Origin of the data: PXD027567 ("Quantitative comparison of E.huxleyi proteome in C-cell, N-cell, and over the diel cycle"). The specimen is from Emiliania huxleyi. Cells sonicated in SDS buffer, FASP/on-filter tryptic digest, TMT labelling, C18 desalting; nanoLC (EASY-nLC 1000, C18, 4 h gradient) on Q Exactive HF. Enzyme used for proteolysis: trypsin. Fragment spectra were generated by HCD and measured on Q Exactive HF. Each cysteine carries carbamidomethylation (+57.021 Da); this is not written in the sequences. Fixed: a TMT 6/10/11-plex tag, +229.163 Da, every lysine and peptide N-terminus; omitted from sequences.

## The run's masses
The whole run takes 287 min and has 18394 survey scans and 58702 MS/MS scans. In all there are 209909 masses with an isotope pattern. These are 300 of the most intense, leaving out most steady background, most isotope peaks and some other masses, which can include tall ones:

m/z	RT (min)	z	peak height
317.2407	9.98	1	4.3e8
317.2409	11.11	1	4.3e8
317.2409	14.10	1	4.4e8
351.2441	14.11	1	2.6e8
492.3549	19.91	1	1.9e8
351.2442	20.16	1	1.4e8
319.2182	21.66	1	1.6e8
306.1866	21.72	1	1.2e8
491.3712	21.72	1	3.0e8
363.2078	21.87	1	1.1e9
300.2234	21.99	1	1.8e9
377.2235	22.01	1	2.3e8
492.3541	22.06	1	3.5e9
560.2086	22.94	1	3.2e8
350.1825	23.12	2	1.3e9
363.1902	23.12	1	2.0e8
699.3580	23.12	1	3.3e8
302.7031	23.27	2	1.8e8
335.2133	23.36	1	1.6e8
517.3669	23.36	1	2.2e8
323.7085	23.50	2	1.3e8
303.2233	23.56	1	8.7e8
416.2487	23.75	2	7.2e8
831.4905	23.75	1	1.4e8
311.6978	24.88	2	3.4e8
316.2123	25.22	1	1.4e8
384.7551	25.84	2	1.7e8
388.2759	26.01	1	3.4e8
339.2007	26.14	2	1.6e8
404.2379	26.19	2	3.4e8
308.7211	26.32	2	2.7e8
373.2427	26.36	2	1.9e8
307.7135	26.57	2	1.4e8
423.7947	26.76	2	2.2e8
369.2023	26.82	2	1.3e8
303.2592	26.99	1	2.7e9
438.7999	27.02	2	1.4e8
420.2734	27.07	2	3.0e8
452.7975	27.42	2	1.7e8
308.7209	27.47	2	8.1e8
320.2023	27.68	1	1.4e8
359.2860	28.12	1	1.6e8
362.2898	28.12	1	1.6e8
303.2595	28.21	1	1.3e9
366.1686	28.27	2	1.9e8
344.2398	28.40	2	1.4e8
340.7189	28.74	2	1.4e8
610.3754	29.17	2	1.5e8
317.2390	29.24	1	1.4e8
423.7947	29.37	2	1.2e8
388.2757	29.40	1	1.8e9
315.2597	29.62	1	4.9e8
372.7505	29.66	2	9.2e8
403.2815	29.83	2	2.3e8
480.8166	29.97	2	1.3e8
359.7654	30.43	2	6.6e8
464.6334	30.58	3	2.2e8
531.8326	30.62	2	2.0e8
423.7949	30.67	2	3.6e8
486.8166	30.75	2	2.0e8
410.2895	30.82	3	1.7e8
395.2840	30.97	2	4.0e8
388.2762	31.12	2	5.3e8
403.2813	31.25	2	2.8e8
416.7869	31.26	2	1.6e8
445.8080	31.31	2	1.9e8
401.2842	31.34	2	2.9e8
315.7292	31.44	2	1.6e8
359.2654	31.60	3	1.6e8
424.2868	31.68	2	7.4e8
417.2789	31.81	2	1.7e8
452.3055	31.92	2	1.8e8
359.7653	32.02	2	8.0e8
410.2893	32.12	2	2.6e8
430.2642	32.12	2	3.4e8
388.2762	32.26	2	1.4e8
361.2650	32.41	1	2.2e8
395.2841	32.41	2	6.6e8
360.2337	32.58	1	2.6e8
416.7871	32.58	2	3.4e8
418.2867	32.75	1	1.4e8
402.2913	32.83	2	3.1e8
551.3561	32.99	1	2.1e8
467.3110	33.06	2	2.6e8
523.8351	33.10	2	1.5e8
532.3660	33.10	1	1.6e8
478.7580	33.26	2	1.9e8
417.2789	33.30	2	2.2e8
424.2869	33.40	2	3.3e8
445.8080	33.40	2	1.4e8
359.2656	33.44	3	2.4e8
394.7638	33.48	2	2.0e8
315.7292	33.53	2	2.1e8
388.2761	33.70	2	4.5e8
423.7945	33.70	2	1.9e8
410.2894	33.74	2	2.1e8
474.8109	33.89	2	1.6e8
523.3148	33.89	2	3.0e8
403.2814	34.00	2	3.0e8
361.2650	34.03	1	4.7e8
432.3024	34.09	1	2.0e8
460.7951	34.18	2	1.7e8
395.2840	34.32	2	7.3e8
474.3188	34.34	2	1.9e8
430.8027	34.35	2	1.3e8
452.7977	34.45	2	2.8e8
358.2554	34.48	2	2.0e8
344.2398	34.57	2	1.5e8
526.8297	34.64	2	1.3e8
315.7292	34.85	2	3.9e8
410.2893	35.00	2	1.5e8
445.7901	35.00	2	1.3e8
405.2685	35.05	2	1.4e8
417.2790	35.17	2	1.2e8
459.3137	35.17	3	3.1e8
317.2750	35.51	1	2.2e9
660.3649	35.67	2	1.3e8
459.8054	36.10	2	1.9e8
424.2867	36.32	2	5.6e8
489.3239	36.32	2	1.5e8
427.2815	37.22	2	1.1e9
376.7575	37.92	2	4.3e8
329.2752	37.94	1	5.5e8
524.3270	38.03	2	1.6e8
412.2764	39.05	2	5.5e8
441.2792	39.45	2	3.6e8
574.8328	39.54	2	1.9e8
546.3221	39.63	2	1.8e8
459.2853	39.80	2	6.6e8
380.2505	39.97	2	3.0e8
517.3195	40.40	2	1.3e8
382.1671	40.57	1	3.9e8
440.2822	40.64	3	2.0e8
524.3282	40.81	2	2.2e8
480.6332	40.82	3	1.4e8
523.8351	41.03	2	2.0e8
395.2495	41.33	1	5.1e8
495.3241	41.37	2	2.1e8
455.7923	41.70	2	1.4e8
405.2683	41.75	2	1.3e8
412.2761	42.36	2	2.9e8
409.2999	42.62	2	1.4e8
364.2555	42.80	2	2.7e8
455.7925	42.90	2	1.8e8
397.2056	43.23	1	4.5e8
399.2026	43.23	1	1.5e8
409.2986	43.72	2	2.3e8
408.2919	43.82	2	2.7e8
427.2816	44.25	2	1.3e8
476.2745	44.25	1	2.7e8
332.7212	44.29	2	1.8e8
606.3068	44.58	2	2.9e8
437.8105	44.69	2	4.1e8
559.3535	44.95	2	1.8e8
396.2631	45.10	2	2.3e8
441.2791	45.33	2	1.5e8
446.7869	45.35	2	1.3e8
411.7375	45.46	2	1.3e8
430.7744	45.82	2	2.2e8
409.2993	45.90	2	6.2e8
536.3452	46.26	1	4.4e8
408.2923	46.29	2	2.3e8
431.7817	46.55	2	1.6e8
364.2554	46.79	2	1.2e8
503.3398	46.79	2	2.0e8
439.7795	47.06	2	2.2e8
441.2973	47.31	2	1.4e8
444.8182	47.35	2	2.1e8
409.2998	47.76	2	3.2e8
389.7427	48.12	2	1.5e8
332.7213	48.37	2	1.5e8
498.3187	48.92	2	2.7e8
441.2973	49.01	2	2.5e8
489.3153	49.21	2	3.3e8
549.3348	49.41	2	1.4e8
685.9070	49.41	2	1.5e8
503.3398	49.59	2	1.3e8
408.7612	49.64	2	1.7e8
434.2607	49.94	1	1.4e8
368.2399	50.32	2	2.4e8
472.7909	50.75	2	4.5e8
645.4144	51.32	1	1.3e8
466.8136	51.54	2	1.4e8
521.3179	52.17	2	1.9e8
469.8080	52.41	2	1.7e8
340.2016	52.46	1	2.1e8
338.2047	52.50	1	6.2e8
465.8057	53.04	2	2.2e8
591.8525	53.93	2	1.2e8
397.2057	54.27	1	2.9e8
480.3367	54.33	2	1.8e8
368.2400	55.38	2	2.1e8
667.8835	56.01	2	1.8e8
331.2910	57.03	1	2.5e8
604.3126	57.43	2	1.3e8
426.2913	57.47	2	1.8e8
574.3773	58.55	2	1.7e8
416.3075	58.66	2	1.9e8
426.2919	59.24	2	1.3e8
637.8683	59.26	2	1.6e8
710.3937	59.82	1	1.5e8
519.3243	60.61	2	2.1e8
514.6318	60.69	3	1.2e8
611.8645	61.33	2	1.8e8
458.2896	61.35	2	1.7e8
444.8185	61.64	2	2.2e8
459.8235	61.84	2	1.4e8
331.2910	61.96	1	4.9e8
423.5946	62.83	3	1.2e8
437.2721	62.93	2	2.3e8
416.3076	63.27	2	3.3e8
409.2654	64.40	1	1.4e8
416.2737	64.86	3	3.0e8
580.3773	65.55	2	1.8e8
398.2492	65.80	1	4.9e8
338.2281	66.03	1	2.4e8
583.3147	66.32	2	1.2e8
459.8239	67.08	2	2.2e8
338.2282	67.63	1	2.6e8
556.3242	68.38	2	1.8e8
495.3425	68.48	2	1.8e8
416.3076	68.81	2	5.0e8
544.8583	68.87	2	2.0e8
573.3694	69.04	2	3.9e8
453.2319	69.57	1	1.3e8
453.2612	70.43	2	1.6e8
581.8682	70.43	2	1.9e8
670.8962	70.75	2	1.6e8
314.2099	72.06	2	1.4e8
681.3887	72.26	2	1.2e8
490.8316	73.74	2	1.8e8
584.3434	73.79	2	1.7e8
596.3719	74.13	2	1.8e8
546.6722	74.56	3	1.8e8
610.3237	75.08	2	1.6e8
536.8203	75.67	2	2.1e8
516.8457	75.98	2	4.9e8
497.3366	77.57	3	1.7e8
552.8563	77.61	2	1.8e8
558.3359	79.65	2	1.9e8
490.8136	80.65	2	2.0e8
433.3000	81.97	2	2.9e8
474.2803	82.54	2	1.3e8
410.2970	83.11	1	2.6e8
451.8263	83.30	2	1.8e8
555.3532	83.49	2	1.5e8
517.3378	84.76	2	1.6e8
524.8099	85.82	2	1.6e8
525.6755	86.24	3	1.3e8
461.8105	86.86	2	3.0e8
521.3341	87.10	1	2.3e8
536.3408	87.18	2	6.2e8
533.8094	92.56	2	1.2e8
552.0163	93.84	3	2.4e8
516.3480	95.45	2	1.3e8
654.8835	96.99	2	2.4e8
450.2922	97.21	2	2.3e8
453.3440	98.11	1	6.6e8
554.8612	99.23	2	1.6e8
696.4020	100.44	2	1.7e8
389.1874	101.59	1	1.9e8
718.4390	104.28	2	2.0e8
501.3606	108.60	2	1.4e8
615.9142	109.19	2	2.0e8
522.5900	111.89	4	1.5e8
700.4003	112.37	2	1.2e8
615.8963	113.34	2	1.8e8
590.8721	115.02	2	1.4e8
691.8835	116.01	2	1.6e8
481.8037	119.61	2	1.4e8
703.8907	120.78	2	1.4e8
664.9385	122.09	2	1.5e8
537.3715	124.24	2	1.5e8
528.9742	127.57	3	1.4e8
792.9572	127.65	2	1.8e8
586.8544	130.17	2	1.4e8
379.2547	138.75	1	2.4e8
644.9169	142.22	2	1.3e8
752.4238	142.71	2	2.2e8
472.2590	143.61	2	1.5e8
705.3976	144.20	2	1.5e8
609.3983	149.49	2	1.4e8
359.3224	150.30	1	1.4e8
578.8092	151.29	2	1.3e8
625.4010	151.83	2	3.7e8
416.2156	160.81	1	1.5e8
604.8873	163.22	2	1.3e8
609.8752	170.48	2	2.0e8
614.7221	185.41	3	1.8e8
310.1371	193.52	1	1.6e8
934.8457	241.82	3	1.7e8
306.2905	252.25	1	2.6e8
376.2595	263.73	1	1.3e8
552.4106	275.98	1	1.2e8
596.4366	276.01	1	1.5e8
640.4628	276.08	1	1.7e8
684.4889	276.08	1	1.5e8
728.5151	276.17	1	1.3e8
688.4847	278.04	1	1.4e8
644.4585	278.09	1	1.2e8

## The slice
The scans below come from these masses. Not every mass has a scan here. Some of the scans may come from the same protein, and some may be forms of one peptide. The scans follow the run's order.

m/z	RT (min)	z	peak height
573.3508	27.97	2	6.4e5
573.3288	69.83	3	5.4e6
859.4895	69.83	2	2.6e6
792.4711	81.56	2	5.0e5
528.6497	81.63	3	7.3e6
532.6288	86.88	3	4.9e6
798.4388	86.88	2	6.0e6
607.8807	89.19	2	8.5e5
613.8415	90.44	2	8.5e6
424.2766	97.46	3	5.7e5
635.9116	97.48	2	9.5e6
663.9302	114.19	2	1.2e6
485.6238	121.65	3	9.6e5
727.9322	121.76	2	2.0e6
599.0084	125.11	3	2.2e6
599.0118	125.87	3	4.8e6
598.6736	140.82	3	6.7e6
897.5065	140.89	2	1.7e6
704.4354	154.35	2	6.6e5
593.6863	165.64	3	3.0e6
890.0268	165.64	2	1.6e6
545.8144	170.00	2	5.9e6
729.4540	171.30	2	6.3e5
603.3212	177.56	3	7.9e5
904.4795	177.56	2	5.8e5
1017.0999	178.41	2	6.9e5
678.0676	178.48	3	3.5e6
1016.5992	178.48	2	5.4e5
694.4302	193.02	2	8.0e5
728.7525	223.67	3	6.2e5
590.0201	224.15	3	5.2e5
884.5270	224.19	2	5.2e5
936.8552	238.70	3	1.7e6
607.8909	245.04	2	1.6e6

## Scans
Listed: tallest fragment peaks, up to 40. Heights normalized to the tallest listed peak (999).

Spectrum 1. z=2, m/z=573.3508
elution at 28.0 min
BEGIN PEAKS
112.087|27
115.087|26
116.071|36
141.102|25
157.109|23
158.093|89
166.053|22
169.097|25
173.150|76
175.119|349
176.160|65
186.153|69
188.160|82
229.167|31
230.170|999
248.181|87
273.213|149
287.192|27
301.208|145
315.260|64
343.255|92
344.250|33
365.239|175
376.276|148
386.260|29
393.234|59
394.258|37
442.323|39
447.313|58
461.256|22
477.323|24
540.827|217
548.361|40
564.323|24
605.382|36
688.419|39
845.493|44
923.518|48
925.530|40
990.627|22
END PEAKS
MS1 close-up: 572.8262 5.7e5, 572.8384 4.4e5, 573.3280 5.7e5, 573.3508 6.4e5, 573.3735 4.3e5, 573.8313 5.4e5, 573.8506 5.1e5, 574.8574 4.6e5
Peak assignments: 230.170 -> tag ion | 273.213 -> a1 | 301.208 -> b1 | 376.276 -> y1 | 477.323 -> y2 | 548.361 -> y3 | 845.493 -> y6
Rank 1: APAEATK (probable)
Source protein: Mitochondrial carrier protein (EMIHUDRAFT_436469, R1E173)

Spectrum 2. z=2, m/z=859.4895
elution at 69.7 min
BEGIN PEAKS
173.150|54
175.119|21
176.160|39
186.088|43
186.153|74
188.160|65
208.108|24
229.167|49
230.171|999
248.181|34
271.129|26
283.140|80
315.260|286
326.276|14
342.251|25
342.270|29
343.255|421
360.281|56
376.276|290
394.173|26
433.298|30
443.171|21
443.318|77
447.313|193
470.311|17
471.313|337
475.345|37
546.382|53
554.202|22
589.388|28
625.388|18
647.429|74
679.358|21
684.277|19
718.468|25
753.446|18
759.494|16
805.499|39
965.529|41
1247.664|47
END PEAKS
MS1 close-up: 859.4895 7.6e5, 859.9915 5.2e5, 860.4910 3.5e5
Peak assignments: 186.088 -> internal GQ | 230.171 -> tag ion | 283.140 -> internal QPG | 315.260 -> a1 | 343.255 -> b1 | 376.276 -> y1 | 443.171 -> internal PGQC | 443.318 -> a2 | 447.313 -> y2 | 471.313 -> b2 | 546.382 -> y3 | 625.388 -> b4 | 647.429 -> y4 | 679.358 -> y11-H2O^2+ | 718.468 -> y5 | 753.446 -> b5 | 805.499 -> y6 | 965.529 -> y7 | 1247.664 -> y10
Rank 1: IQPGQCSATVAK (secure)
Source protein: Profilin (PRO, R1F1U7)

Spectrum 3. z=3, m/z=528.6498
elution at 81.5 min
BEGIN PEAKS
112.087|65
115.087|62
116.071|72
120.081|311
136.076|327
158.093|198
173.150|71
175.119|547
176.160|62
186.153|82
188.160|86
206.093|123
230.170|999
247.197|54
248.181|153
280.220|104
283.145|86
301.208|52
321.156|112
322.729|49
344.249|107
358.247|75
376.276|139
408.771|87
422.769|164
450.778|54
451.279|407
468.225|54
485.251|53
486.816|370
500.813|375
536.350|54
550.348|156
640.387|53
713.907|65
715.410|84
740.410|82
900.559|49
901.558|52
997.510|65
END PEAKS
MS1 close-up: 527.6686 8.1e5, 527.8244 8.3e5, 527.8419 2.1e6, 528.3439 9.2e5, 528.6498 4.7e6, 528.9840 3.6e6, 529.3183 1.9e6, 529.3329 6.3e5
Peak assignments: 112.087 -> immonium R-NH3 | 120.081 -> immonium F | 136.076 -> immonium Y | 158.093 -> y1-NH3 | 175.119 -> y1 | 230.170 -> tag ion | 321.156 -> y2-NH3 | 322.729 -> b2^2+ | 358.247 -> b3^2+ | 422.769 -> b4^2+ | 451.279 -> b5^2+ | 468.225 -> y3-NH3 | 485.251 -> y3 | 500.813 -> b6^2+ | 550.348 -> b7^2+ | 740.410 -> y6 | 901.558 -> b5 | 997.510 -> y9
Rank 1: KGAEGVVFYR (secure)
Source protein: Profilin (PRO, R1F1U7)

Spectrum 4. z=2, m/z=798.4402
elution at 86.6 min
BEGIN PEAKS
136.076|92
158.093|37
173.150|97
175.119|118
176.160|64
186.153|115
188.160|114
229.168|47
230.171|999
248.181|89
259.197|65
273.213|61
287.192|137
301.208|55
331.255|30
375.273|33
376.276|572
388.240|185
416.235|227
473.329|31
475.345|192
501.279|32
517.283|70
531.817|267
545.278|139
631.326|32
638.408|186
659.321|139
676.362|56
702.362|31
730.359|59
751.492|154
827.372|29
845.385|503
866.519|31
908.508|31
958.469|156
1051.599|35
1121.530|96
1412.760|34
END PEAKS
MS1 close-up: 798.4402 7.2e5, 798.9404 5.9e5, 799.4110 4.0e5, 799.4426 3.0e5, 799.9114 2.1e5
Peak assignments: 136.076 -> immonium Y | 230.171 -> tag ion | 259.197 -> a1 | 287.192 -> b1 | 376.276 -> y1 | 388.240 -> a2 | 416.235 -> b2 | 475.345 -> y2 | 517.283 -> a3 | 545.278 -> b3 | 631.326 -> a4 | 638.408 -> y3 | 659.321 -> b4 | 702.362 -> a5 | 730.359 -> b5 | 751.492 -> y4 | 827.372 -> b6-H2O | 845.385 -> b6 | 866.519 -> y5 | 958.469 -> b7 | 1051.599 -> y7 | 1121.530 -> b8
Rank 1: GEENADIYVK (secure)
Source protein: Profilin (PRO, R1F1U7)

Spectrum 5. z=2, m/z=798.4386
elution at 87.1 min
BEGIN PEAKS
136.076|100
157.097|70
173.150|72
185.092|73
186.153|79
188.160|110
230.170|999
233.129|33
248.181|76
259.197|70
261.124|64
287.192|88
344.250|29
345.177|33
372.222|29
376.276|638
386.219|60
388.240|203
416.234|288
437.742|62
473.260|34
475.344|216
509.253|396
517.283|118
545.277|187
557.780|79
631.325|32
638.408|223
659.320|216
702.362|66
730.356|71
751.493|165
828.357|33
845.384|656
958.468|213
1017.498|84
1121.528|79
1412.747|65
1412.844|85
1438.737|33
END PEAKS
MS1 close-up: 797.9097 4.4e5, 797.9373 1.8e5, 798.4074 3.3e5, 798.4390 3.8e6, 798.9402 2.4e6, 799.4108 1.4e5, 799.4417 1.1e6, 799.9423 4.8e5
The same precursor as scan 4. Shared peaks include scan 4's b5, b6, b7, b8, y1, y2, y3 and y4.
Peak assignments: 136.076 -> immonium Y | 230.170 -> tag ion | 259.197 -> a1 | 287.192 -> b1 | 376.276 -> y1 | 388.240 -> a2 | 416.234 -> b2 | 475.344 -> y2 | 517.283 -> a3 | 545.277 -> b3 | 631.325 -> a4 | 638.408 -> y3 | 659.320 -> b4 | 702.362 -> a5 | 730.356 -> b5 | 751.493 -> y4 | 828.357 -> b6-NH3 | 845.384 -> b6 | 958.468 -> b7 | 1121.528 -> b8
Rank 1: GEENADIYVK (secure)
Source protein: Profilin (PRO, R1F1U7)

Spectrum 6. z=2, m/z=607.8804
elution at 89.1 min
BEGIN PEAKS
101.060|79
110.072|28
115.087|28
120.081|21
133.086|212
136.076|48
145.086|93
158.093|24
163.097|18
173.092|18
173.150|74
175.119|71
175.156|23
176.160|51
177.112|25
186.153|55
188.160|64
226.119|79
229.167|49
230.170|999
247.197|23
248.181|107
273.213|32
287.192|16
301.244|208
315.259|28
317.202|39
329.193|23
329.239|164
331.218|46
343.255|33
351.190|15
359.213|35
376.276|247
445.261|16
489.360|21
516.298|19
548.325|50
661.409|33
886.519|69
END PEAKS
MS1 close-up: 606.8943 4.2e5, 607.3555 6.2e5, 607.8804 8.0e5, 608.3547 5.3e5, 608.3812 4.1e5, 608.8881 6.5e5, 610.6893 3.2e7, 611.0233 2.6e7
Peak assignments: 230.170 -> tag ion | 301.244 -> a1 | 329.239 -> b1 | 376.276 -> y1 | 548.325 -> y3 | 661.409 -> y4 | 886.519 -> y6
Rank 1: VPQIGDK (uncertain)
Source protein: DNA-directed RNA polymerase subunit beta (EHUX00137_LOCUS24629, A0A6T0EX25), if the peptide is right

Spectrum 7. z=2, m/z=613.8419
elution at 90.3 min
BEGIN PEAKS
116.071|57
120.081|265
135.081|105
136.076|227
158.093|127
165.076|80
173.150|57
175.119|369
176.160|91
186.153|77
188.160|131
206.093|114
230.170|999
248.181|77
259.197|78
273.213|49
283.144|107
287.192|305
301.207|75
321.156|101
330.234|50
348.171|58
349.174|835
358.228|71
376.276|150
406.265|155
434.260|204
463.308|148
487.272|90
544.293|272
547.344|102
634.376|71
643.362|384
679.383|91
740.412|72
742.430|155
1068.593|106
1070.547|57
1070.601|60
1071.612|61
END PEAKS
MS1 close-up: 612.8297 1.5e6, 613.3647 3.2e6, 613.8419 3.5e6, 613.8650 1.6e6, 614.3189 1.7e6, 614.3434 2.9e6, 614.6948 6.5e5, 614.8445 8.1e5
Relative to scan 3, this peptide measures about 357.26 Da lighter. Shared peaks include that scan's y1 and y6. Shifted by that mass: that scan's b5 to 544.293 (b4 here).
Peak assignments: 120.081 -> immonium F | 136.076 -> immonium Y | 158.093 -> y1-NH3 | 175.119 -> y1 | 230.170 -> tag ion | 259.197 -> a1 | 287.192 -> b1 | 321.156 -> y2-NH3 | 330.234 -> a2 | 358.228 -> b2 | 487.272 -> b3 | 544.293 -> b4 | 643.362 -> b5 | 740.412 -> y6 | 742.430 -> b6
Rank 1: GAEGVVFYR (secure)
Source protein: Profilin (PRO, R1F1U7)

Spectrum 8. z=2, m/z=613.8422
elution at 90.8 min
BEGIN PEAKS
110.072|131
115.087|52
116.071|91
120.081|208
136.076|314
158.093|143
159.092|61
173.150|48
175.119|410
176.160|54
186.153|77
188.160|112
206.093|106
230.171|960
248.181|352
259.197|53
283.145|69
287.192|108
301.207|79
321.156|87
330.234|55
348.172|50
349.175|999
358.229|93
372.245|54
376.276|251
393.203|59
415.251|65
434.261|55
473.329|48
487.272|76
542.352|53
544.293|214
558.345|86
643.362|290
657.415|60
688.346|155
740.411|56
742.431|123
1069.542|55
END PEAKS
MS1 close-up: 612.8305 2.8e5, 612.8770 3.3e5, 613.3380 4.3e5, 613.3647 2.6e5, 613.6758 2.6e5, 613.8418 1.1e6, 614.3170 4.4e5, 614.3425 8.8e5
The same precursor as scan 7. Recurring here: scan 7's b1, b2, b3, b4, b5, b6, y1 and y6.
Peak assignments: 120.081 -> immonium F | 136.076 -> immonium Y | 158.093 -> y1-NH3 | 175.119 -> y1 | 230.171 -> tag ion | 259.197 -> a1 | 287.192 -> b1 | 321.156 -> y2-NH3 | 330.234 -> a2 | 358.229 -> b2 | 487.272 -> b3 | 544.293 -> b4 | 643.362 -> b5 | 740.411 -> y6 | 742.431 -> b6
Rank 1: GAEGVVFYR (secure)
Source protein: Profilin (PRO, R1F1U7)

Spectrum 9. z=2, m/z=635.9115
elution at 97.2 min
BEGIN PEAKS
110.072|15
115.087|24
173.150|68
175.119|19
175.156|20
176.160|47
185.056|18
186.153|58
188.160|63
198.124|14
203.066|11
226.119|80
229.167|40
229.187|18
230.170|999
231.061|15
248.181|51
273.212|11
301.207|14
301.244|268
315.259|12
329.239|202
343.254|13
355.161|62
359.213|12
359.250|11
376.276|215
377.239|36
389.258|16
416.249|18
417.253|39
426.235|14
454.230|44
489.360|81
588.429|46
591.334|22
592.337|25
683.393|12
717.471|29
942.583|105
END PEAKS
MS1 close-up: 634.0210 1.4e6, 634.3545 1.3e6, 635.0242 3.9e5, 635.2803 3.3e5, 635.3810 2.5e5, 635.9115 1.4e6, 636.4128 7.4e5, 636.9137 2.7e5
Peak assignments: 230.170 -> tag ion | 301.244 -> a1 | 329.239 -> b1 | 355.161 -> internal PQE | 359.250 -> y1-NH3 | 376.276 -> y1 | 454.230 -> internal PQEV | 489.360 -> y2 | 588.429 -> y3 | 683.393 -> b4 | 717.471 -> y4 | 942.583 -> y6
Rank 1: VPQEVIK (secure)
Source protein: Mitochondrial carrier protein (EHUX00137_LOCUS47039, A0A7S3X7A3)

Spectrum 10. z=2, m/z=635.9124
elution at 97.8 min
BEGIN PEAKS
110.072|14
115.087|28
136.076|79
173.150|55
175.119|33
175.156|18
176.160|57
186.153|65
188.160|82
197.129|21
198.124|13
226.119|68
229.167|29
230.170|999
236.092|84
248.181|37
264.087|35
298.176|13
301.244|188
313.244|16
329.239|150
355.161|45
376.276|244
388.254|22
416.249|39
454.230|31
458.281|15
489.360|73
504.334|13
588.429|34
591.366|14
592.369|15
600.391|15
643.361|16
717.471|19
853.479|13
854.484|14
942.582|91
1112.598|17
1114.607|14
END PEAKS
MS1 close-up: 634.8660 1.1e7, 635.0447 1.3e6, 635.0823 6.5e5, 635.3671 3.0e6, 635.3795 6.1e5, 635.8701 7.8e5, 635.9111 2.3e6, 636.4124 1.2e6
The same precursor as scan 9. The peaks in common include scan 9's b1, y1, y2, y3, y4 and y6.
Peak assignments: 230.170 -> tag ion | 301.244 -> a1 | 329.239 -> b1 | 355.161 -> internal PQE | 376.276 -> y1 | 454.230 -> internal PQEV | 489.360 -> y2 | 588.429 -> y3 | 717.471 -> y4 | 942.582 -> y6
Rank 1: VPQEVIK (secure)
Source protein: Mitochondrial carrier protein (EHUX00137_LOCUS47039, A0A7S3X7A3)

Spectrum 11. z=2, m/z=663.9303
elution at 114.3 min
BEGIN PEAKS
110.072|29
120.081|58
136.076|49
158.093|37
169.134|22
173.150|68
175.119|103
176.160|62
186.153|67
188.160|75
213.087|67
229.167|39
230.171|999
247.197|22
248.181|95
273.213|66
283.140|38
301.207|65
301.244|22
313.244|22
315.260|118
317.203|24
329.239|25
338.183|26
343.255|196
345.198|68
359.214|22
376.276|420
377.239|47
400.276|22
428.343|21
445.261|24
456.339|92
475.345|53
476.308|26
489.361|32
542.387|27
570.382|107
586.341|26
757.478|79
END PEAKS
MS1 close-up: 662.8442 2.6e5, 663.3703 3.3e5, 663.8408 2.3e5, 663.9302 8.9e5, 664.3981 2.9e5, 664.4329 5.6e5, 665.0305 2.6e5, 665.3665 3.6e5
Peak assignments: 230.171 -> tag ion | 283.140 -> internal PGQ | 315.260 -> a1 | 343.255 -> b1 | 376.276 -> y1 | 428.343 -> a2 | 456.339 -> b2 | 475.345 -> y2 | 542.387 -> a3 | 570.382 -> b3 | 757.478 -> y5
Rank 1: LLNPGQVK (secure)
Source protein: DNA-directed RNA polymerase subunit beta (EHUX00137_LOCUS24629, A0A6T0EX25)

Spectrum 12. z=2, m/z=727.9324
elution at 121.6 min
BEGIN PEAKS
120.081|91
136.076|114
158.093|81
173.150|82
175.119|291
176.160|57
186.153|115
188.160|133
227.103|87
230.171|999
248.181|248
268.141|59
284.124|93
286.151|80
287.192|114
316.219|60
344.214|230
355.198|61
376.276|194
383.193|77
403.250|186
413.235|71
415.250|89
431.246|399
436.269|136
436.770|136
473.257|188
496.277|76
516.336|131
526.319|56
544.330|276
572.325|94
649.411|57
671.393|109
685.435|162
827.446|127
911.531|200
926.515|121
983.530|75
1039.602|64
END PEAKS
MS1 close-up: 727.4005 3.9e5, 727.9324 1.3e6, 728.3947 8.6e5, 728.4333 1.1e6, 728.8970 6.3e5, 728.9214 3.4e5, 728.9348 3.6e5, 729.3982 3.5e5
Peak assignments: 158.093 -> y1-NH3 | 175.119 -> y1 | 227.103 -> internal PE | 230.171 -> tag ion | 284.124 -> internal PEG | 286.151 -> y2-NH3 | 316.219 -> a1 | 344.214 -> b1 | 383.193 -> internal PEGV | 403.250 -> a2 | 413.235 -> b2-H2O | 431.246 -> b2 | 496.277 -> internal PEGVL | 516.336 -> a3 | 526.319 -> b3-H2O | 544.330 -> b3 | 685.435 -> y6 | 827.446 -> b6 | 911.531 -> y8 | 926.515 -> b7 | 1039.602 -> b8
Rank 1: NSLPEGVLIQR (secure)
Source protein: Eukaryotic translation initiation factor 6 (EHUX00137_LOCUS32284, A0A7S3T6B5)
Looks chimeric with: GADVVYAFQTR (2+), giving 473.257 -> b3 | 572.325 -> b4 | 671.393 -> b5 | 983.530 -> y8

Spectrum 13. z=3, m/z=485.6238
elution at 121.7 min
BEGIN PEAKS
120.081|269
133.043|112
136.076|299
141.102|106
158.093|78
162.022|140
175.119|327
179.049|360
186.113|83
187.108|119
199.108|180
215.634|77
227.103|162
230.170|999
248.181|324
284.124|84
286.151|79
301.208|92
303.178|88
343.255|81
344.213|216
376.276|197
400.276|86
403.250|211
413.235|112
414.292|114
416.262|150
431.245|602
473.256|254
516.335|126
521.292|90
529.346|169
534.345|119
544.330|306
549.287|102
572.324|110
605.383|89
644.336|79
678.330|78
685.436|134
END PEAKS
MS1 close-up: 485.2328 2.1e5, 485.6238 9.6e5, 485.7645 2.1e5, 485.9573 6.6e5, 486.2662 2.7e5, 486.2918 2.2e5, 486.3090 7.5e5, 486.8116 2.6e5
The same neutral mass as scan 12, at another charge and at about the same time. Shared peaks include that scan's b1, b2, b3, y1 and y6.
Peak assignments: 158.093 -> y1-NH3 | 175.119 -> y1 | 230.170 -> tag ion | 284.124 -> internal PEG | 286.151 -> y2-NH3 | 303.178 -> y2 | 344.213 -> b1 | 403.250 -> a2 | 413.235 -> b2-H2O | 416.262 -> y3 | 431.245 -> b2 | 516.335 -> a3 | 529.346 -> y4 | 544.330 -> b3 | 685.436 -> y6
Rank 1: NSLPEGVLIQR (secure)
Source protein: Eukaryotic translation initiation factor 6 (EHUX00137_LOCUS32284, A0A7S3T6B5)

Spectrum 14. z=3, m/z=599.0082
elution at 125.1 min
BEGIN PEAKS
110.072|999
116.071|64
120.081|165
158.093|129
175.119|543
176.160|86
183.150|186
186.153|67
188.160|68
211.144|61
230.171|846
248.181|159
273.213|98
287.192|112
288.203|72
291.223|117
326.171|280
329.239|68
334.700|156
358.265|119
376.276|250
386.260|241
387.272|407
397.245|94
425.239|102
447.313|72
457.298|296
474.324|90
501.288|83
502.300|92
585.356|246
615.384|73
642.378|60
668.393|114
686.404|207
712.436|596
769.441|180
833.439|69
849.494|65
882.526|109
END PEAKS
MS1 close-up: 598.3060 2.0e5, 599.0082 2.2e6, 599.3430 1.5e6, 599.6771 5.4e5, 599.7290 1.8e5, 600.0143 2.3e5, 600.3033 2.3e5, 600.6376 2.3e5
Peak assignments: 110.072 -> immonium H | 158.093 -> y1-NH3 | 175.119 -> y1 | 183.150 -> internal PI-CO | 211.144 -> internal PI | 230.171 -> tag ion | 287.192 -> b1 | 288.203 -> y2 | 326.171 -> internal PID | 358.265 -> a2 | 386.260 -> b2 | 387.272 -> y3 | 425.239 -> internal PIDV | 457.298 -> b3 | 502.300 -> y4 | 585.356 -> b4 | 615.384 -> y5 | 668.393 -> b5-H2O | 686.404 -> b5 | 712.436 -> y6 | 769.441 -> b6-CH4SO | 833.439 -> b6 | 849.494 -> y7 | 882.526 -> b7-CH4SO
Rank 1: GVAQTM(ox)LHPIDVLR (secure)
Source protein: Mitochondrial carrier protein (EHUX00137_LOCUS47039, A0A7S3X7A3)

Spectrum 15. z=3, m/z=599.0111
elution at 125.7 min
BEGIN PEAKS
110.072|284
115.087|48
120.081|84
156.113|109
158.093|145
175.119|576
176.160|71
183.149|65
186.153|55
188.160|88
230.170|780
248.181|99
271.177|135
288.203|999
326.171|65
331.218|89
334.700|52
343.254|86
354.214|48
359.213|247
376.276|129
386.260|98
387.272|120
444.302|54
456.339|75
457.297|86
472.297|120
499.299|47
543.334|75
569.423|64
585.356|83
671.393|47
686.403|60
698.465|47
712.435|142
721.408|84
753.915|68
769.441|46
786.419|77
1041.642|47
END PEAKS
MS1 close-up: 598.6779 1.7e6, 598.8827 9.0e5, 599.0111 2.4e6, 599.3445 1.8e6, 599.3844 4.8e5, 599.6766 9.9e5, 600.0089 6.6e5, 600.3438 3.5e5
The same precursor as scan 14. The peaks in common include that scan's b2, b3, b4, b5, y1, y2, y3 and y6.
Peak assignments: 110.072 -> immonium H | 158.093 -> y1-NH3 | 175.119 -> y1 | 230.170 -> tag ion | 271.177 -> y2-NH3 | 288.203 -> y2 | 326.171 -> internal PID | 386.260 -> b2 | 387.272 -> y3 | 457.297 -> b3 | 585.356 -> b4 | 686.403 -> b5 | 712.435 -> y6 | 769.441 -> b6-CH4SO
Rank 1: GVAQTM(ox)LHPIDVLR (probable)
Source protein: Mitochondrial carrier protein (EHUX00137_LOCUS47039, A0A7S3X7A3)

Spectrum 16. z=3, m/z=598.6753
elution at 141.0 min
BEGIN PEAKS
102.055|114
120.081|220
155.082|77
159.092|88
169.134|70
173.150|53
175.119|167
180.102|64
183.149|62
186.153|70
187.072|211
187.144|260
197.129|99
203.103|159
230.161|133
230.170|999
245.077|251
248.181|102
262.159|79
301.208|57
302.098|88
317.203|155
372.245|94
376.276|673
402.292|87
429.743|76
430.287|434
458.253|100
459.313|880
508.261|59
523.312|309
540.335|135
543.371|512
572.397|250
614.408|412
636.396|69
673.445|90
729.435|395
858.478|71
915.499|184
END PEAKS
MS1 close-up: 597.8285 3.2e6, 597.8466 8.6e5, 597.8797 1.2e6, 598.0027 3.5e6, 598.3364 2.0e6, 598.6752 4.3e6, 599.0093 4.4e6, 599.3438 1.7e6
Peak assignments: 102.055 -> immonium E | 187.072 -> internal AD | 230.161 -> y2-CH4SO^2+ | 230.170 -> tag ion | 245.077 -> internal DE | 262.159 -> y2^2+ | 302.098 -> internal DEG | 317.203 -> b1 | 376.276 -> y1 | 402.292 -> a2 | 430.287 -> b2 | 459.313 -> y2-CH4SO | 523.312 -> y2 | 543.371 -> b3 | 572.397 -> y3-CH4SO | 614.408 -> b4 | 636.396 -> y3 | 673.445 -> y4-CH4SO | 729.435 -> b5 | 858.478 -> b6 | 915.499 -> b7
Rank 1: SIIADEGAATLM(ox)K (secure)
Source protein: Mitochondrial carrier protein (EHUX00137_LOCUS47039, A0A7S3X7A3)

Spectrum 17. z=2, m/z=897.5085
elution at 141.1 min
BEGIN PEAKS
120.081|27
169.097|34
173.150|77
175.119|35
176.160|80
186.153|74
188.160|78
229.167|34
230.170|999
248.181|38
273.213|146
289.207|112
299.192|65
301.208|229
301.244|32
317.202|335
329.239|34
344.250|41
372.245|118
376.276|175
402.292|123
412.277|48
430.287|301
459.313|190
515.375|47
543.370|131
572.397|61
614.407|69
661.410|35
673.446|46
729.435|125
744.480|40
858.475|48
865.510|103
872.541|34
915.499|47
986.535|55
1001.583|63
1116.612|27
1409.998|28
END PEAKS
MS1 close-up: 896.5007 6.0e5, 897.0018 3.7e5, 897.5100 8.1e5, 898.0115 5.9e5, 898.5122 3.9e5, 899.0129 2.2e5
Same neutral mass as scan 16, in a different charge state and at about the same time. Recurring here: that scan's b1, b2, b3, b4, b5, b6, b7 and y1.
Peak assignments: 230.170 -> tag ion | 289.207 -> a1 | 317.202 -> b1 | 376.276 -> y1 | 402.292 -> a2 | 412.277 -> b2-H2O | 430.287 -> b2 | 459.313 -> y2-CH4SO | 515.375 -> a3 | 543.370 -> b3 | 572.397 -> y3-CH4SO | 614.407 -> b4 | 673.446 -> y4-CH4SO | 729.435 -> b5 | 744.480 -> y5-CH4SO | 858.475 -> b6 | 865.510 -> precursor-CH4SO^2+ | 872.541 -> y7-CH4SO | 915.499 -> b7 | 986.535 -> b8 | 1001.583 -> y8-CH4SO | 1116.612 -> y9-CH4SO
Rank 1: SIIADEGAATLM(ox)K (secure)
Source protein: Mitochondrial carrier protein (EHUX00137_LOCUS47039, A0A7S3X7A3)

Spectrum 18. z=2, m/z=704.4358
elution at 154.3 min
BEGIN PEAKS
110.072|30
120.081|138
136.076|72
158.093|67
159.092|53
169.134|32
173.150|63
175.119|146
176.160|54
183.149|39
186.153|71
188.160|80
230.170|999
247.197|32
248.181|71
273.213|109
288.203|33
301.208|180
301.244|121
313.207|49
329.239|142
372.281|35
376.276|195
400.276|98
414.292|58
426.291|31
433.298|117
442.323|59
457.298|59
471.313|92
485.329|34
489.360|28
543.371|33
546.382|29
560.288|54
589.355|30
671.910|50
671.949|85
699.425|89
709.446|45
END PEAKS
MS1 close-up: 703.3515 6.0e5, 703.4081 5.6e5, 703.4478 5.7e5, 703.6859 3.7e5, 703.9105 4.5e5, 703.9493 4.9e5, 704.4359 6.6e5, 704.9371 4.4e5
Peak assignments: 136.076 -> immonium Y | 230.170 -> tag ion | 273.213 -> a1 | 301.208 -> b1 | 372.281 -> a2 | 376.276 -> y1 | 400.276 -> b2 | 433.298 -> y2 | 471.313 -> b3 | 546.382 -> y3 | 699.425 -> b5 | 709.446 -> y4
Rank 1: AVALDYIGK (secure)
Source protein: DNA-directed RNA polymerase subunit beta (EHUX00137_LOCUS24629, A0A6T0EX25)

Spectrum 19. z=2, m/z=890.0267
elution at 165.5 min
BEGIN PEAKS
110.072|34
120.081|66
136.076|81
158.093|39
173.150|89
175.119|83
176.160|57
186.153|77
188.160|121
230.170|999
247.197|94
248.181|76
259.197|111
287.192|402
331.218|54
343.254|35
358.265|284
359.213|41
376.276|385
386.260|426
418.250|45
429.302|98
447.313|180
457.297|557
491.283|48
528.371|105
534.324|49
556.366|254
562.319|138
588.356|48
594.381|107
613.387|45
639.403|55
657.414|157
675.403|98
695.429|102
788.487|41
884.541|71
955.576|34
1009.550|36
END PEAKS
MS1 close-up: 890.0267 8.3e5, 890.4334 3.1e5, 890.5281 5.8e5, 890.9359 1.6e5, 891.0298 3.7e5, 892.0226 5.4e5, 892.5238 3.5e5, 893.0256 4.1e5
Peak assignments: 120.081 -> immonium F | 230.170 -> tag ion | 259.197 -> a1 | 287.192 -> b1 | 358.265 -> a2 | 376.276 -> y1 | 386.260 -> b2 | 429.302 -> a3 | 447.313 -> y2 | 457.297 -> b3 | 528.371 -> a4 | 556.366 -> b4 | 594.381 -> y3 | 639.403 -> b5-H2O | 657.414 -> b5 | 695.429 -> y4 | 884.541 -> b7 | 955.576 -> b8 | 1009.550 -> y7
Rank 1: GVAVTLNAETFAK (secure)
Source protein: Mitochondrial carrier protein (EHUX00137_LOCUS47039, A0A7S3X7A3)

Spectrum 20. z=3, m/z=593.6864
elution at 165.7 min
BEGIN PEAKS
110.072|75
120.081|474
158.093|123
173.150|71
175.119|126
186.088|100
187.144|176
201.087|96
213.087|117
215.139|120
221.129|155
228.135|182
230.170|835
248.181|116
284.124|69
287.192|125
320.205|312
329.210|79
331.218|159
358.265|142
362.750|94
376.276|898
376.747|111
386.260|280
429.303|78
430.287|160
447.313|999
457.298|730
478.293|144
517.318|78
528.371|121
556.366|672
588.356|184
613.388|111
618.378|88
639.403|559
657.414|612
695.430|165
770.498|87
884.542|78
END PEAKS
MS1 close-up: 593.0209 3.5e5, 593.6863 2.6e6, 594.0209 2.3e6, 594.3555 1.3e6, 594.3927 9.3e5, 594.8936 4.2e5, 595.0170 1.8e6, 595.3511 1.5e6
Same neutral mass as scan 19, at another charge and at about the same time. Recurring here: that scan's b2, b3, b4, b5, b7, y1, y2 and y4.
Peak assignments: 120.081 -> immonium F | 158.093 -> internal NA-CO | 186.088 -> internal NA | 187.144 -> internal TL-CO | 201.087 -> internal AE | 215.139 -> internal TL | 228.135 -> internal LN | 230.170 -> tag ion | 287.192 -> b1 | 358.265 -> a2 | 376.276 -> y1 | 386.260 -> b2 | 429.303 -> a3 | 430.287 -> y2-NH3 | 447.313 -> y2 | 457.298 -> b3 | 528.371 -> a4 | 556.366 -> b4 | 639.403 -> b5-H2O | 657.414 -> b5 | 695.430 -> y4 | 770.498 -> b6 | 884.542 -> b7
Rank 1: GVAVTLNAETFAK (secure)
Source protein: Mitochondrial carrier protein (EHUX00137_LOCUS47039, A0A7S3X7A3)

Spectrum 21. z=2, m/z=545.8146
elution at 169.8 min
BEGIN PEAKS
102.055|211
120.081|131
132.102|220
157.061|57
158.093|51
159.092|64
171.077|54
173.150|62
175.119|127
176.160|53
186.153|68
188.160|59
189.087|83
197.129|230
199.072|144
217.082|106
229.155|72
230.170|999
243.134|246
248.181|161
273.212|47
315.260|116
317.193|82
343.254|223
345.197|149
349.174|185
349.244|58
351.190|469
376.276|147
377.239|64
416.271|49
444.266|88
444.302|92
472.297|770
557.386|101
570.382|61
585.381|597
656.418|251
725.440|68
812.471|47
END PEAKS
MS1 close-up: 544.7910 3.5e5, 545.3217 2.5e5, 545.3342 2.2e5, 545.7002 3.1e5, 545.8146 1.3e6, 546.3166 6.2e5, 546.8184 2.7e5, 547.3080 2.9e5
Peak assignments: 102.055 -> immonium E | 132.102 -> y1 | 230.170 -> tag ion | 243.134 -> y2-H2O | 315.260 -> a1 | 343.254 -> b1 | 444.302 -> a2 | 472.297 -> b2 | 557.386 -> a3 | 585.381 -> b3 | 656.418 -> b4 | 725.440 -> b5-H2O | 812.471 -> b6-H2O
Rank 1: LEIASSEL (favoured)
Source protein: Mitochondrial carrier protein (EHUX00137_LOCUS47039, A0A7S3X7A3), if the peptide is right

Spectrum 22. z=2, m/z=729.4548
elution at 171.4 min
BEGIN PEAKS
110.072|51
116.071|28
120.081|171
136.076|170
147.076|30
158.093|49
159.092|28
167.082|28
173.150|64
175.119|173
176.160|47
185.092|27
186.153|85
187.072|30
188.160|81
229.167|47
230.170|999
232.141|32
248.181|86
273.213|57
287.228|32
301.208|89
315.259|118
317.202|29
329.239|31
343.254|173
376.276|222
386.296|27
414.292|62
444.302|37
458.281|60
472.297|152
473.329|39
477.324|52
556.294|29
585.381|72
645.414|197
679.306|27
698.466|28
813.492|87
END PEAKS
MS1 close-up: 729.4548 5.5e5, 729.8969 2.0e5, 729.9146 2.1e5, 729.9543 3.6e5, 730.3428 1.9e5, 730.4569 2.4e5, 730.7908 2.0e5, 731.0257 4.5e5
Peak assignments: 230.170 -> tag ion | 315.259 -> a1 | 343.254 -> b1 | 376.276 -> y1 | 444.302 -> a2 | 472.297 -> b2 | 477.324 -> y2 | 585.381 -> b3 | 645.414 -> y4 | 698.466 -> b4 | 813.492 -> b5
Rank 1: LELLDPATK (probable)
Source protein: AP2/ERF domain-containing protein (EHUX00137_LOCUS40938, A0A7S3TM45)

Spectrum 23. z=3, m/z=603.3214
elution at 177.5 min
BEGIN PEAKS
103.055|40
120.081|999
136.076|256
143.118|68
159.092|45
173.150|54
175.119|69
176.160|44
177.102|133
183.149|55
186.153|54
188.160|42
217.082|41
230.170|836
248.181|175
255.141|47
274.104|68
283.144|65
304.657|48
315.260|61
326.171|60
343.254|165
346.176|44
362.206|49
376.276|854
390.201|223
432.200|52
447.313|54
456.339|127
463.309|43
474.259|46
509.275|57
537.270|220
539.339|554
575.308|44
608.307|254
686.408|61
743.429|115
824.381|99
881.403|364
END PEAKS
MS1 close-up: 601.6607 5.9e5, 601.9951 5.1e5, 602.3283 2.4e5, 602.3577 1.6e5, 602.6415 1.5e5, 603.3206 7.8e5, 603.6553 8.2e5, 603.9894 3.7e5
Peak assignments: 120.081 -> immonium F | 136.076 -> immonium Y | 217.082 -> internal TD | 230.170 -> tag ion | 274.104 -> internal TDG | 362.206 -> a1 | 376.276 -> y1 | 390.201 -> b1 | 509.275 -> a2 | 537.270 -> b2 | 539.339 -> y2 | 608.307 -> b3 | 686.408 -> y3 | 743.429 -> y4 | 824.381 -> b5 | 881.403 -> b6
Rank 1: CFATDGIAGFYK (secure)
Source protein: Mitochondrial carrier protein (EHUX00137_LOCUS47039, A0A7S3X7A3)

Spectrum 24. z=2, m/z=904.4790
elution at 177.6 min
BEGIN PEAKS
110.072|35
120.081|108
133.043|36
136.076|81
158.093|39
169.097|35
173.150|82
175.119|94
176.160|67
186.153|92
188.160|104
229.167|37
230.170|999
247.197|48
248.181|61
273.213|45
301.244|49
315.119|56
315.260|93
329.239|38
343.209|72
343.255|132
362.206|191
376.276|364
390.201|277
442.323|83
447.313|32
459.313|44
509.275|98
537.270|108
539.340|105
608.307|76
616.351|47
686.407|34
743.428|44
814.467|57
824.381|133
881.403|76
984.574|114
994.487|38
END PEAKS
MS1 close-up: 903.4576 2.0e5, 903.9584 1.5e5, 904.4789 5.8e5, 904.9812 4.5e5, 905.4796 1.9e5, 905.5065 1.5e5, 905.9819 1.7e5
The same neutral mass as scan 23, at another charge and at about the same time. The peaks in common include that scan's b2, b3, b5, b6, y1, y2, y3 and y4.
Peak assignments: 120.081 -> immonium F | 133.043 -> immonium C(cam) | 136.076 -> immonium Y | 230.170 -> tag ion | 362.206 -> a1 | 376.276 -> y1 | 390.201 -> b1 | 509.275 -> a2 | 537.270 -> b2 | 539.340 -> y2 | 608.307 -> b3 | 686.407 -> y3 | 743.428 -> y4 | 814.467 -> y5 | 824.381 -> b5 | 881.403 -> b6 | 984.574 -> y7 | 994.487 -> b7
Rank 1: CFATDGIAGFYK (secure)
Source protein: Mitochondrial carrier protein (EHUX00137_LOCUS47039, A0A7S3X7A3)

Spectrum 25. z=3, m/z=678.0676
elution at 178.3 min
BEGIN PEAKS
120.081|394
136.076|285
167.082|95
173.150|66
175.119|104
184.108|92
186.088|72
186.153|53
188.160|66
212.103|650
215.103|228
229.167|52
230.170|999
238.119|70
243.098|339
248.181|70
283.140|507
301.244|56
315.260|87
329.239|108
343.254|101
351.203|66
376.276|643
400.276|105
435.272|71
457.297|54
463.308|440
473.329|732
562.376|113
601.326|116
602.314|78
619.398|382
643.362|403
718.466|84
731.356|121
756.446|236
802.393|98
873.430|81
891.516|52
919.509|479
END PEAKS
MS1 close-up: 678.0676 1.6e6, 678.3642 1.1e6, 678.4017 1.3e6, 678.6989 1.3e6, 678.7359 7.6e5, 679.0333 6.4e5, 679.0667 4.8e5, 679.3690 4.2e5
Peak assignments: 136.076 -> immonium Y | 230.170 -> tag ion | 283.140 -> internal PNA | 301.244 -> a1 | 329.239 -> b1 | 376.276 -> y1 | 457.297 -> b2 | 463.308 -> y2 | 562.376 -> y3 | 619.398 -> y4 | 643.362 -> b4 | 718.466 -> y5 | 756.446 -> b5 | 891.516 -> a6 | 919.509 -> b6
Rank 1: VQADIYPNALVGVSK (secure)
Source protein: Mitochondrial carrier protein (EHUX00137_LOCUS47039, A0A7S3X7A3)

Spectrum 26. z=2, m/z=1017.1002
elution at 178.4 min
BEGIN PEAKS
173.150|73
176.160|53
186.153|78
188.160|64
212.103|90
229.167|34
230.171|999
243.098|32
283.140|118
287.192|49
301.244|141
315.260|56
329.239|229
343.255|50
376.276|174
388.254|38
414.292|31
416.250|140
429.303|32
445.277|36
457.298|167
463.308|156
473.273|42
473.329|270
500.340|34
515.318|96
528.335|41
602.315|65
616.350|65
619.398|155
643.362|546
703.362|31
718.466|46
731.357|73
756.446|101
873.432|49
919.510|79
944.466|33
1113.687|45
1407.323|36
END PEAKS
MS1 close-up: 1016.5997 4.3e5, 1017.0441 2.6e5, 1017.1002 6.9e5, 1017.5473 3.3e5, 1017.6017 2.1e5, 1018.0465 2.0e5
Peak assignments: 212.103 -> internal PN | 230.171 -> tag ion | 283.140 -> internal PNA | 301.244 -> a1 | 329.239 -> b1 | 376.276 -> y1 | 429.303 -> a2 | 457.298 -> b2 | 463.308 -> y2 | 500.340 -> a3 | 528.335 -> b3 | 619.398 -> y4 | 643.362 -> b4 | 718.466 -> y5 | 756.446 -> b5 | 919.510 -> b6 | 1113.687 -> y9
Rank 1: VQADIYPNALVGVSK isolated at M+1 (secure)
Source protein: Mitochondrial carrier protein (EHUX00137_LOCUS47039, A0A7S3X7A3)

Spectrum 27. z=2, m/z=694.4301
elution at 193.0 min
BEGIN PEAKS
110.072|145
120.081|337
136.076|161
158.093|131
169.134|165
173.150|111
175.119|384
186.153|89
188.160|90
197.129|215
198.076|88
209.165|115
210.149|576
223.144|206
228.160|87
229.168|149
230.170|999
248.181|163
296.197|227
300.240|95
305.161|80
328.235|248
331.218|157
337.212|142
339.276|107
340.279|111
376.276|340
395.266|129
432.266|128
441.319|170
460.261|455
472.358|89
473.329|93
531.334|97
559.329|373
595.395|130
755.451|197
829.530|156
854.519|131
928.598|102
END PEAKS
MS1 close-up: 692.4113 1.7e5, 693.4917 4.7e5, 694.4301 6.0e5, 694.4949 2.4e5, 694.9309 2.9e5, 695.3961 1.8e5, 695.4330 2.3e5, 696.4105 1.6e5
Peak assignments: 120.081 -> immonium F | 158.093 -> y1-NH3 | 175.119 -> y1 | 230.170 -> tag ion | 296.197 -> internal VPV | 305.161 -> y2-NH3 | 331.218 -> b1 | 395.266 -> internal VPVV | 432.266 -> a2 | 460.261 -> b2 | 531.334 -> a3 | 559.329 -> b3 | 755.451 -> b5 | 829.530 -> y7 | 854.519 -> b6 | 928.598 -> y8
Rank 1: TEVPVVVLFR (secure)
Source protein: DNA-directed RNA polymerase subunit beta (EHUX00137_LOCUS24629, A0A6T0EX25)

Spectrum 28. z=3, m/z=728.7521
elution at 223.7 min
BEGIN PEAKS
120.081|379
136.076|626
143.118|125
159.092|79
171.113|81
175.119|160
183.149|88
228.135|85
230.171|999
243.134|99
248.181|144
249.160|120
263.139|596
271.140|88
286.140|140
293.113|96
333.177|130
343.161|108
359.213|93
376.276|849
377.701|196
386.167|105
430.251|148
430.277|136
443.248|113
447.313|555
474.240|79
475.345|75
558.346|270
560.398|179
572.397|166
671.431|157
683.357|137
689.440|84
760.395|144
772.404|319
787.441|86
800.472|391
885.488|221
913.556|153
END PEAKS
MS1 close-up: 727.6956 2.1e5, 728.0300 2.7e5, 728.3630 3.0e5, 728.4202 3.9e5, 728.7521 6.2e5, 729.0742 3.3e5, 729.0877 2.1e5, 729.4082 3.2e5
Peak assignments: 136.076 -> immonium Y | 230.171 -> tag ion | 343.161 -> internal APSS | 359.213 -> b1 | 376.276 -> y1 | 430.251 -> b2 | 447.313 -> y2 | 560.398 -> y3 | 671.431 -> y4-H2O | 683.357 -> b5-H2O | 689.440 -> y4 | 772.404 -> b6 | 885.488 -> b7
Rank 1: EAPSSALYLGIYELAK isolated at M+1 (secure)
Source protein: Mitochondrial carrier protein (EMIHUDRAFT_436469, R1E173)

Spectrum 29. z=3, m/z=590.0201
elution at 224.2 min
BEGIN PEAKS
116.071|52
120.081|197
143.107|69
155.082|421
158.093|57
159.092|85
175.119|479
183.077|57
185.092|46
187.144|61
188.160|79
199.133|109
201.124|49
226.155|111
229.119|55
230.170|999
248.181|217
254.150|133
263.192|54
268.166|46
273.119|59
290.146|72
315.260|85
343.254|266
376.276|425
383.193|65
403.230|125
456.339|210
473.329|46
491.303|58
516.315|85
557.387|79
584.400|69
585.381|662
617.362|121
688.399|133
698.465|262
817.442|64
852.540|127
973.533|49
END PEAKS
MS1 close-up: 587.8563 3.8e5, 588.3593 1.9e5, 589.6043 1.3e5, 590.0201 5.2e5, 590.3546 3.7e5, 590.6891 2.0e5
Peak assignments: 155.082 -> internal PG | 158.093 -> y1-NH3 | 175.119 -> y1 | 201.124 -> internal VE-CO | 229.119 -> internal VE | 230.170 -> tag ion | 254.150 -> internal PGV | 268.166 -> internal LPG | 273.119 -> y2-NH3 | 290.146 -> y2 | 315.260 -> a1 | 343.254 -> b1 | 383.193 -> internal PGVE | 403.230 -> y3 | 456.339 -> b2 | 516.315 -> y4 | 557.387 -> a3 | 585.381 -> b3 | 617.362 -> y5 | 688.399 -> y6 | 698.465 -> b4 | 817.442 -> y7 | 852.540 -> b6 | 973.533 -> y9
Rank 1: LLELPGVEATLIDR (secure)
Source protein: AP2/ERF domain-containing protein (EHUX00137_LOCUS40938, A0A7S3TM45)

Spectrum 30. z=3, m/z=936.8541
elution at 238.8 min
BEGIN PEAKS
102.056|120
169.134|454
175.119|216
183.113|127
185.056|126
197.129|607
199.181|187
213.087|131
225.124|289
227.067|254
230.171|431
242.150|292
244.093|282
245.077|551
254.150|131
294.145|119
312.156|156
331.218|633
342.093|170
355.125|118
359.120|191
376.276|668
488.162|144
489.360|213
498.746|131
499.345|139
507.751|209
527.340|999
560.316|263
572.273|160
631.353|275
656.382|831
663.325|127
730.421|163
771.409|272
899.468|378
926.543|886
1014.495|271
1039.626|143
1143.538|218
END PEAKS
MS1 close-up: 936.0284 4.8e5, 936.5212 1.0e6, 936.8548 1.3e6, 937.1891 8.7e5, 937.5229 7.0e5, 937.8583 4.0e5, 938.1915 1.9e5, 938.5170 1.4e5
Peak assignments: 102.056 -> immonium E | 169.134 -> internal PV-CO | 175.119 -> y1 | 197.129 -> internal PV | 227.067 -> internal ED-H2O | 230.171 -> tag ion | 242.150 -> internal LQ | 244.093 -> internal DQ | 245.077 -> internal ED | 331.218 -> b1 | 359.120 -> internal DQD | 488.162 -> internal EDQD | 499.345 -> a3 | 527.340 -> b3 | 560.316 -> y5 | 631.353 -> y6 | 656.382 -> b4 | 730.421 -> y7 | 771.409 -> b5 | 899.468 -> b6 | 926.543 -> y9 | 1014.495 -> b7 | 1039.626 -> y10 | 1143.538 -> b8
Rank 1: TPVEDQDELSALLQLPVVAGTLNR isolated at M+1 (secure)
Source protein: Eukaryotic translation initiation factor 6 (EHUX00137_LOCUS32284, A0A7S3T6B5)

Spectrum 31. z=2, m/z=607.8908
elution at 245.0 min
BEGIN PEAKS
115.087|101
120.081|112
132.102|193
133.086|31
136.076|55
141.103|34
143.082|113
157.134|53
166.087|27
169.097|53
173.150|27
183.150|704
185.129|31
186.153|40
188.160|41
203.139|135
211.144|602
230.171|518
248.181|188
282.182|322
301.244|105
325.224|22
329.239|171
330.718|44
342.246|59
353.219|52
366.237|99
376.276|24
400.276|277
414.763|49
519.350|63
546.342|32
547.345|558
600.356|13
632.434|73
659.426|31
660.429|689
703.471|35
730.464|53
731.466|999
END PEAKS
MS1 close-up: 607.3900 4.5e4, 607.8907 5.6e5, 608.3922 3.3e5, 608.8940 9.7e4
Peak assignments: 115.087 -> internal AA-CO | 120.081 -> immonium F | 132.102 -> y1 | 141.103 -> internal AP-CO | 143.082 -> internal AA | 169.097 -> internal AP | 183.150 -> internal PL-CO | 185.129 -> y2-H2O | 203.139 -> y2 | 211.144 -> internal PL | 230.171 -> tag ion | 282.182 -> internal LAP | 301.244 -> a1 | 329.239 -> b1 | 353.219 -> internal APLA | 400.276 -> b2 | 519.350 -> a3 | 547.345 -> b3 | 632.434 -> a4 | 660.429 -> b4 | 703.471 -> a5 | 731.466 -> b5
Rank 1: VAFLAPLAAL (secure)
Source protein: Mitochondrial carrier protein (EHUX00137_LOCUS47039, A0A7S3X7A3)

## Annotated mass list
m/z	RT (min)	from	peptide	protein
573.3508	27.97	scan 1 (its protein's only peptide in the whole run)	APAEATK	Mitochondrial carrier protein (R1E173) (rests on one peptide)
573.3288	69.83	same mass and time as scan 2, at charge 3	IQPGQCSATVAK	PRO
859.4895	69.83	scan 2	IQPGQCSATVAK	PRO
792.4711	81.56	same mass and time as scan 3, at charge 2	KGAEGVVFYR	PRO
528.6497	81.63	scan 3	KGAEGVVFYR	PRO
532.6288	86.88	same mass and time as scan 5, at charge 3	GEENADIYVK	PRO
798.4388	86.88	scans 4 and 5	GEENADIYVK	PRO
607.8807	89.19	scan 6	VPQIGDK (only a guess)	DNA-directed RNA polymerase subunit beta (A0A6T0EX25), if the peptide is right
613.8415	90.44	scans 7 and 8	GAEGVVFYR	PRO
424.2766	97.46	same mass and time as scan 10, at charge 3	VPQEVIK	Mitochondrial carrier protein (A0A7S3X7A3)
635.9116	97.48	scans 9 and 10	VPQEVIK	Mitochondrial carrier protein (A0A7S3X7A3)
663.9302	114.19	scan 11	LLNPGQVK	DNA-directed RNA polymerase subunit beta (A0A6T0EX25)
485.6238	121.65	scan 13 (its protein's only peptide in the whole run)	NSLPEGVLIQR	Eukaryotic translation initiation factor 6 (A0A7S3T6B5) (rests on one peptide)
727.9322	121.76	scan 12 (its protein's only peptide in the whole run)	NSLPEGVLIQR	Eukaryotic translation initiation factor 6 (A0A7S3T6B5) (rests on one peptide)
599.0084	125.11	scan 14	GVAQTM(ox)LHPIDVLR	Mitochondrial carrier protein (A0A7S3X7A3)
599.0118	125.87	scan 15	GVAQTM(ox)LHPIDVLR	Mitochondrial carrier protein (A0A7S3X7A3)
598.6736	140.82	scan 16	SIIADEGAATLM(ox)K	Mitochondrial carrier protein (A0A7S3X7A3)
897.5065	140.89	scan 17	SIIADEGAATLM(ox)K	Mitochondrial carrier protein (A0A7S3X7A3)
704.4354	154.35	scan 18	AVALDYIGK	DNA-directed RNA polymerase subunit beta (A0A6T0EX25)
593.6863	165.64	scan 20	GVAVTLNAETFAK	Mitochondrial carrier protein (A0A7S3X7A3)
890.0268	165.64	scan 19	GVAVTLNAETFAK	Mitochondrial carrier protein (A0A7S3X7A3)
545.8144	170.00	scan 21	LEIASSEL (uncertain)	Mitochondrial carrier protein (A0A7S3X7A3), if the peptide is right
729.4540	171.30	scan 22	LELLDPATK	AP2/ERF domain-containing protein (A0A7S3TM45)
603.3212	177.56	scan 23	CFATDGIAGFYK	Mitochondrial carrier protein (A0A7S3X7A3)
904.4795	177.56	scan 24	CFATDGIAGFYK	Mitochondrial carrier protein (A0A7S3X7A3)
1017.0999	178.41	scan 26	VQADIYPNALVGVSK isolated at M+1	Mitochondrial carrier protein (A0A7S3X7A3)
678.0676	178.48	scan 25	VQADIYPNALVGVSK	Mitochondrial carrier protein (A0A7S3X7A3)
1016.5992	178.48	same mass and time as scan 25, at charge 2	VQADIYPNALVGVSK	Mitochondrial carrier protein (A0A7S3X7A3)
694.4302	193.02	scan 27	TEVPVVVLFR	DNA-directed RNA polymerase subunit beta (A0A6T0EX25)
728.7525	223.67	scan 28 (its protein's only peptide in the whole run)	EAPSSALYLGIYELAK isolated at M+1	Mitochondrial carrier protein (R1E173) (rests on one peptide)
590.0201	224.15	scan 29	LLELPGVEATLIDR	AP2/ERF domain-containing protein (A0A7S3TM45)
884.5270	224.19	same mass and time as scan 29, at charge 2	LLELPGVEATLIDR	AP2/ERF domain-containing protein (A0A7S3TM45)
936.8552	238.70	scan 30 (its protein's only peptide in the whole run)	TPVEDQDELSALLQLPVVAGTLNR isolated at M+1	Eukaryotic translation initiation factor 6 (A0A7S3T6B5) (rests on one peptide)
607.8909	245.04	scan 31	VAFLAPLAAL	Mitochondrial carrier protein (A0A7S3X7A3)

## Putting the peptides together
- Scans 1 and 28: 2 peptides of Mitochondrial carrier protein (EMIHUDRAFT_436469, R1E173). These scans cover residues 250-265 and 297-303 of its 479 residues.
- Scans 2, 3, 4, 5, 7 and 8: 4 peptides of Profilin (PRO, R1F1U7). These scans cover residues 73-92 and 106-117 of its 127 residues.
- Scans 9, 10, 14, 15, 16, 17, 19, 20, 23, 24, 25, 26 and 31: 7 peptides of Mitochondrial carrier protein (EHUX00137_LOCUS47039, A0A7S3X7A3). These scans cover residues 65-78, 85-97, 151-157, 160-186, 266-278 and 284-293 of its 317 residues. Scan 21 may belong here too.
- Scans 11, 18 and 27: 3 peptides of DNA-directed RNA polymerase subunit beta (EHUX00137_LOCUS24629, A0A6T0EX25). These scans cover residues 237-244, 260-269 and 310-318 of its 1175 residues. Scan 6 may belong here too.
- Scans 12, 13 and 30: 2 peptides of Eukaryotic translation initiation factor 6 (EHUX00137_LOCUS32284, A0A7S3T6B5). These scans cover residues 103-113 and 182-205 of its 262 residues.
- Scans 22 and 29: 2 peptides of AP2/ERF domain-containing protein (EHUX00137_LOCUS40938, A0A7S3TM45). These scans cover residues 137-145 and 239-252 of its 465 residues.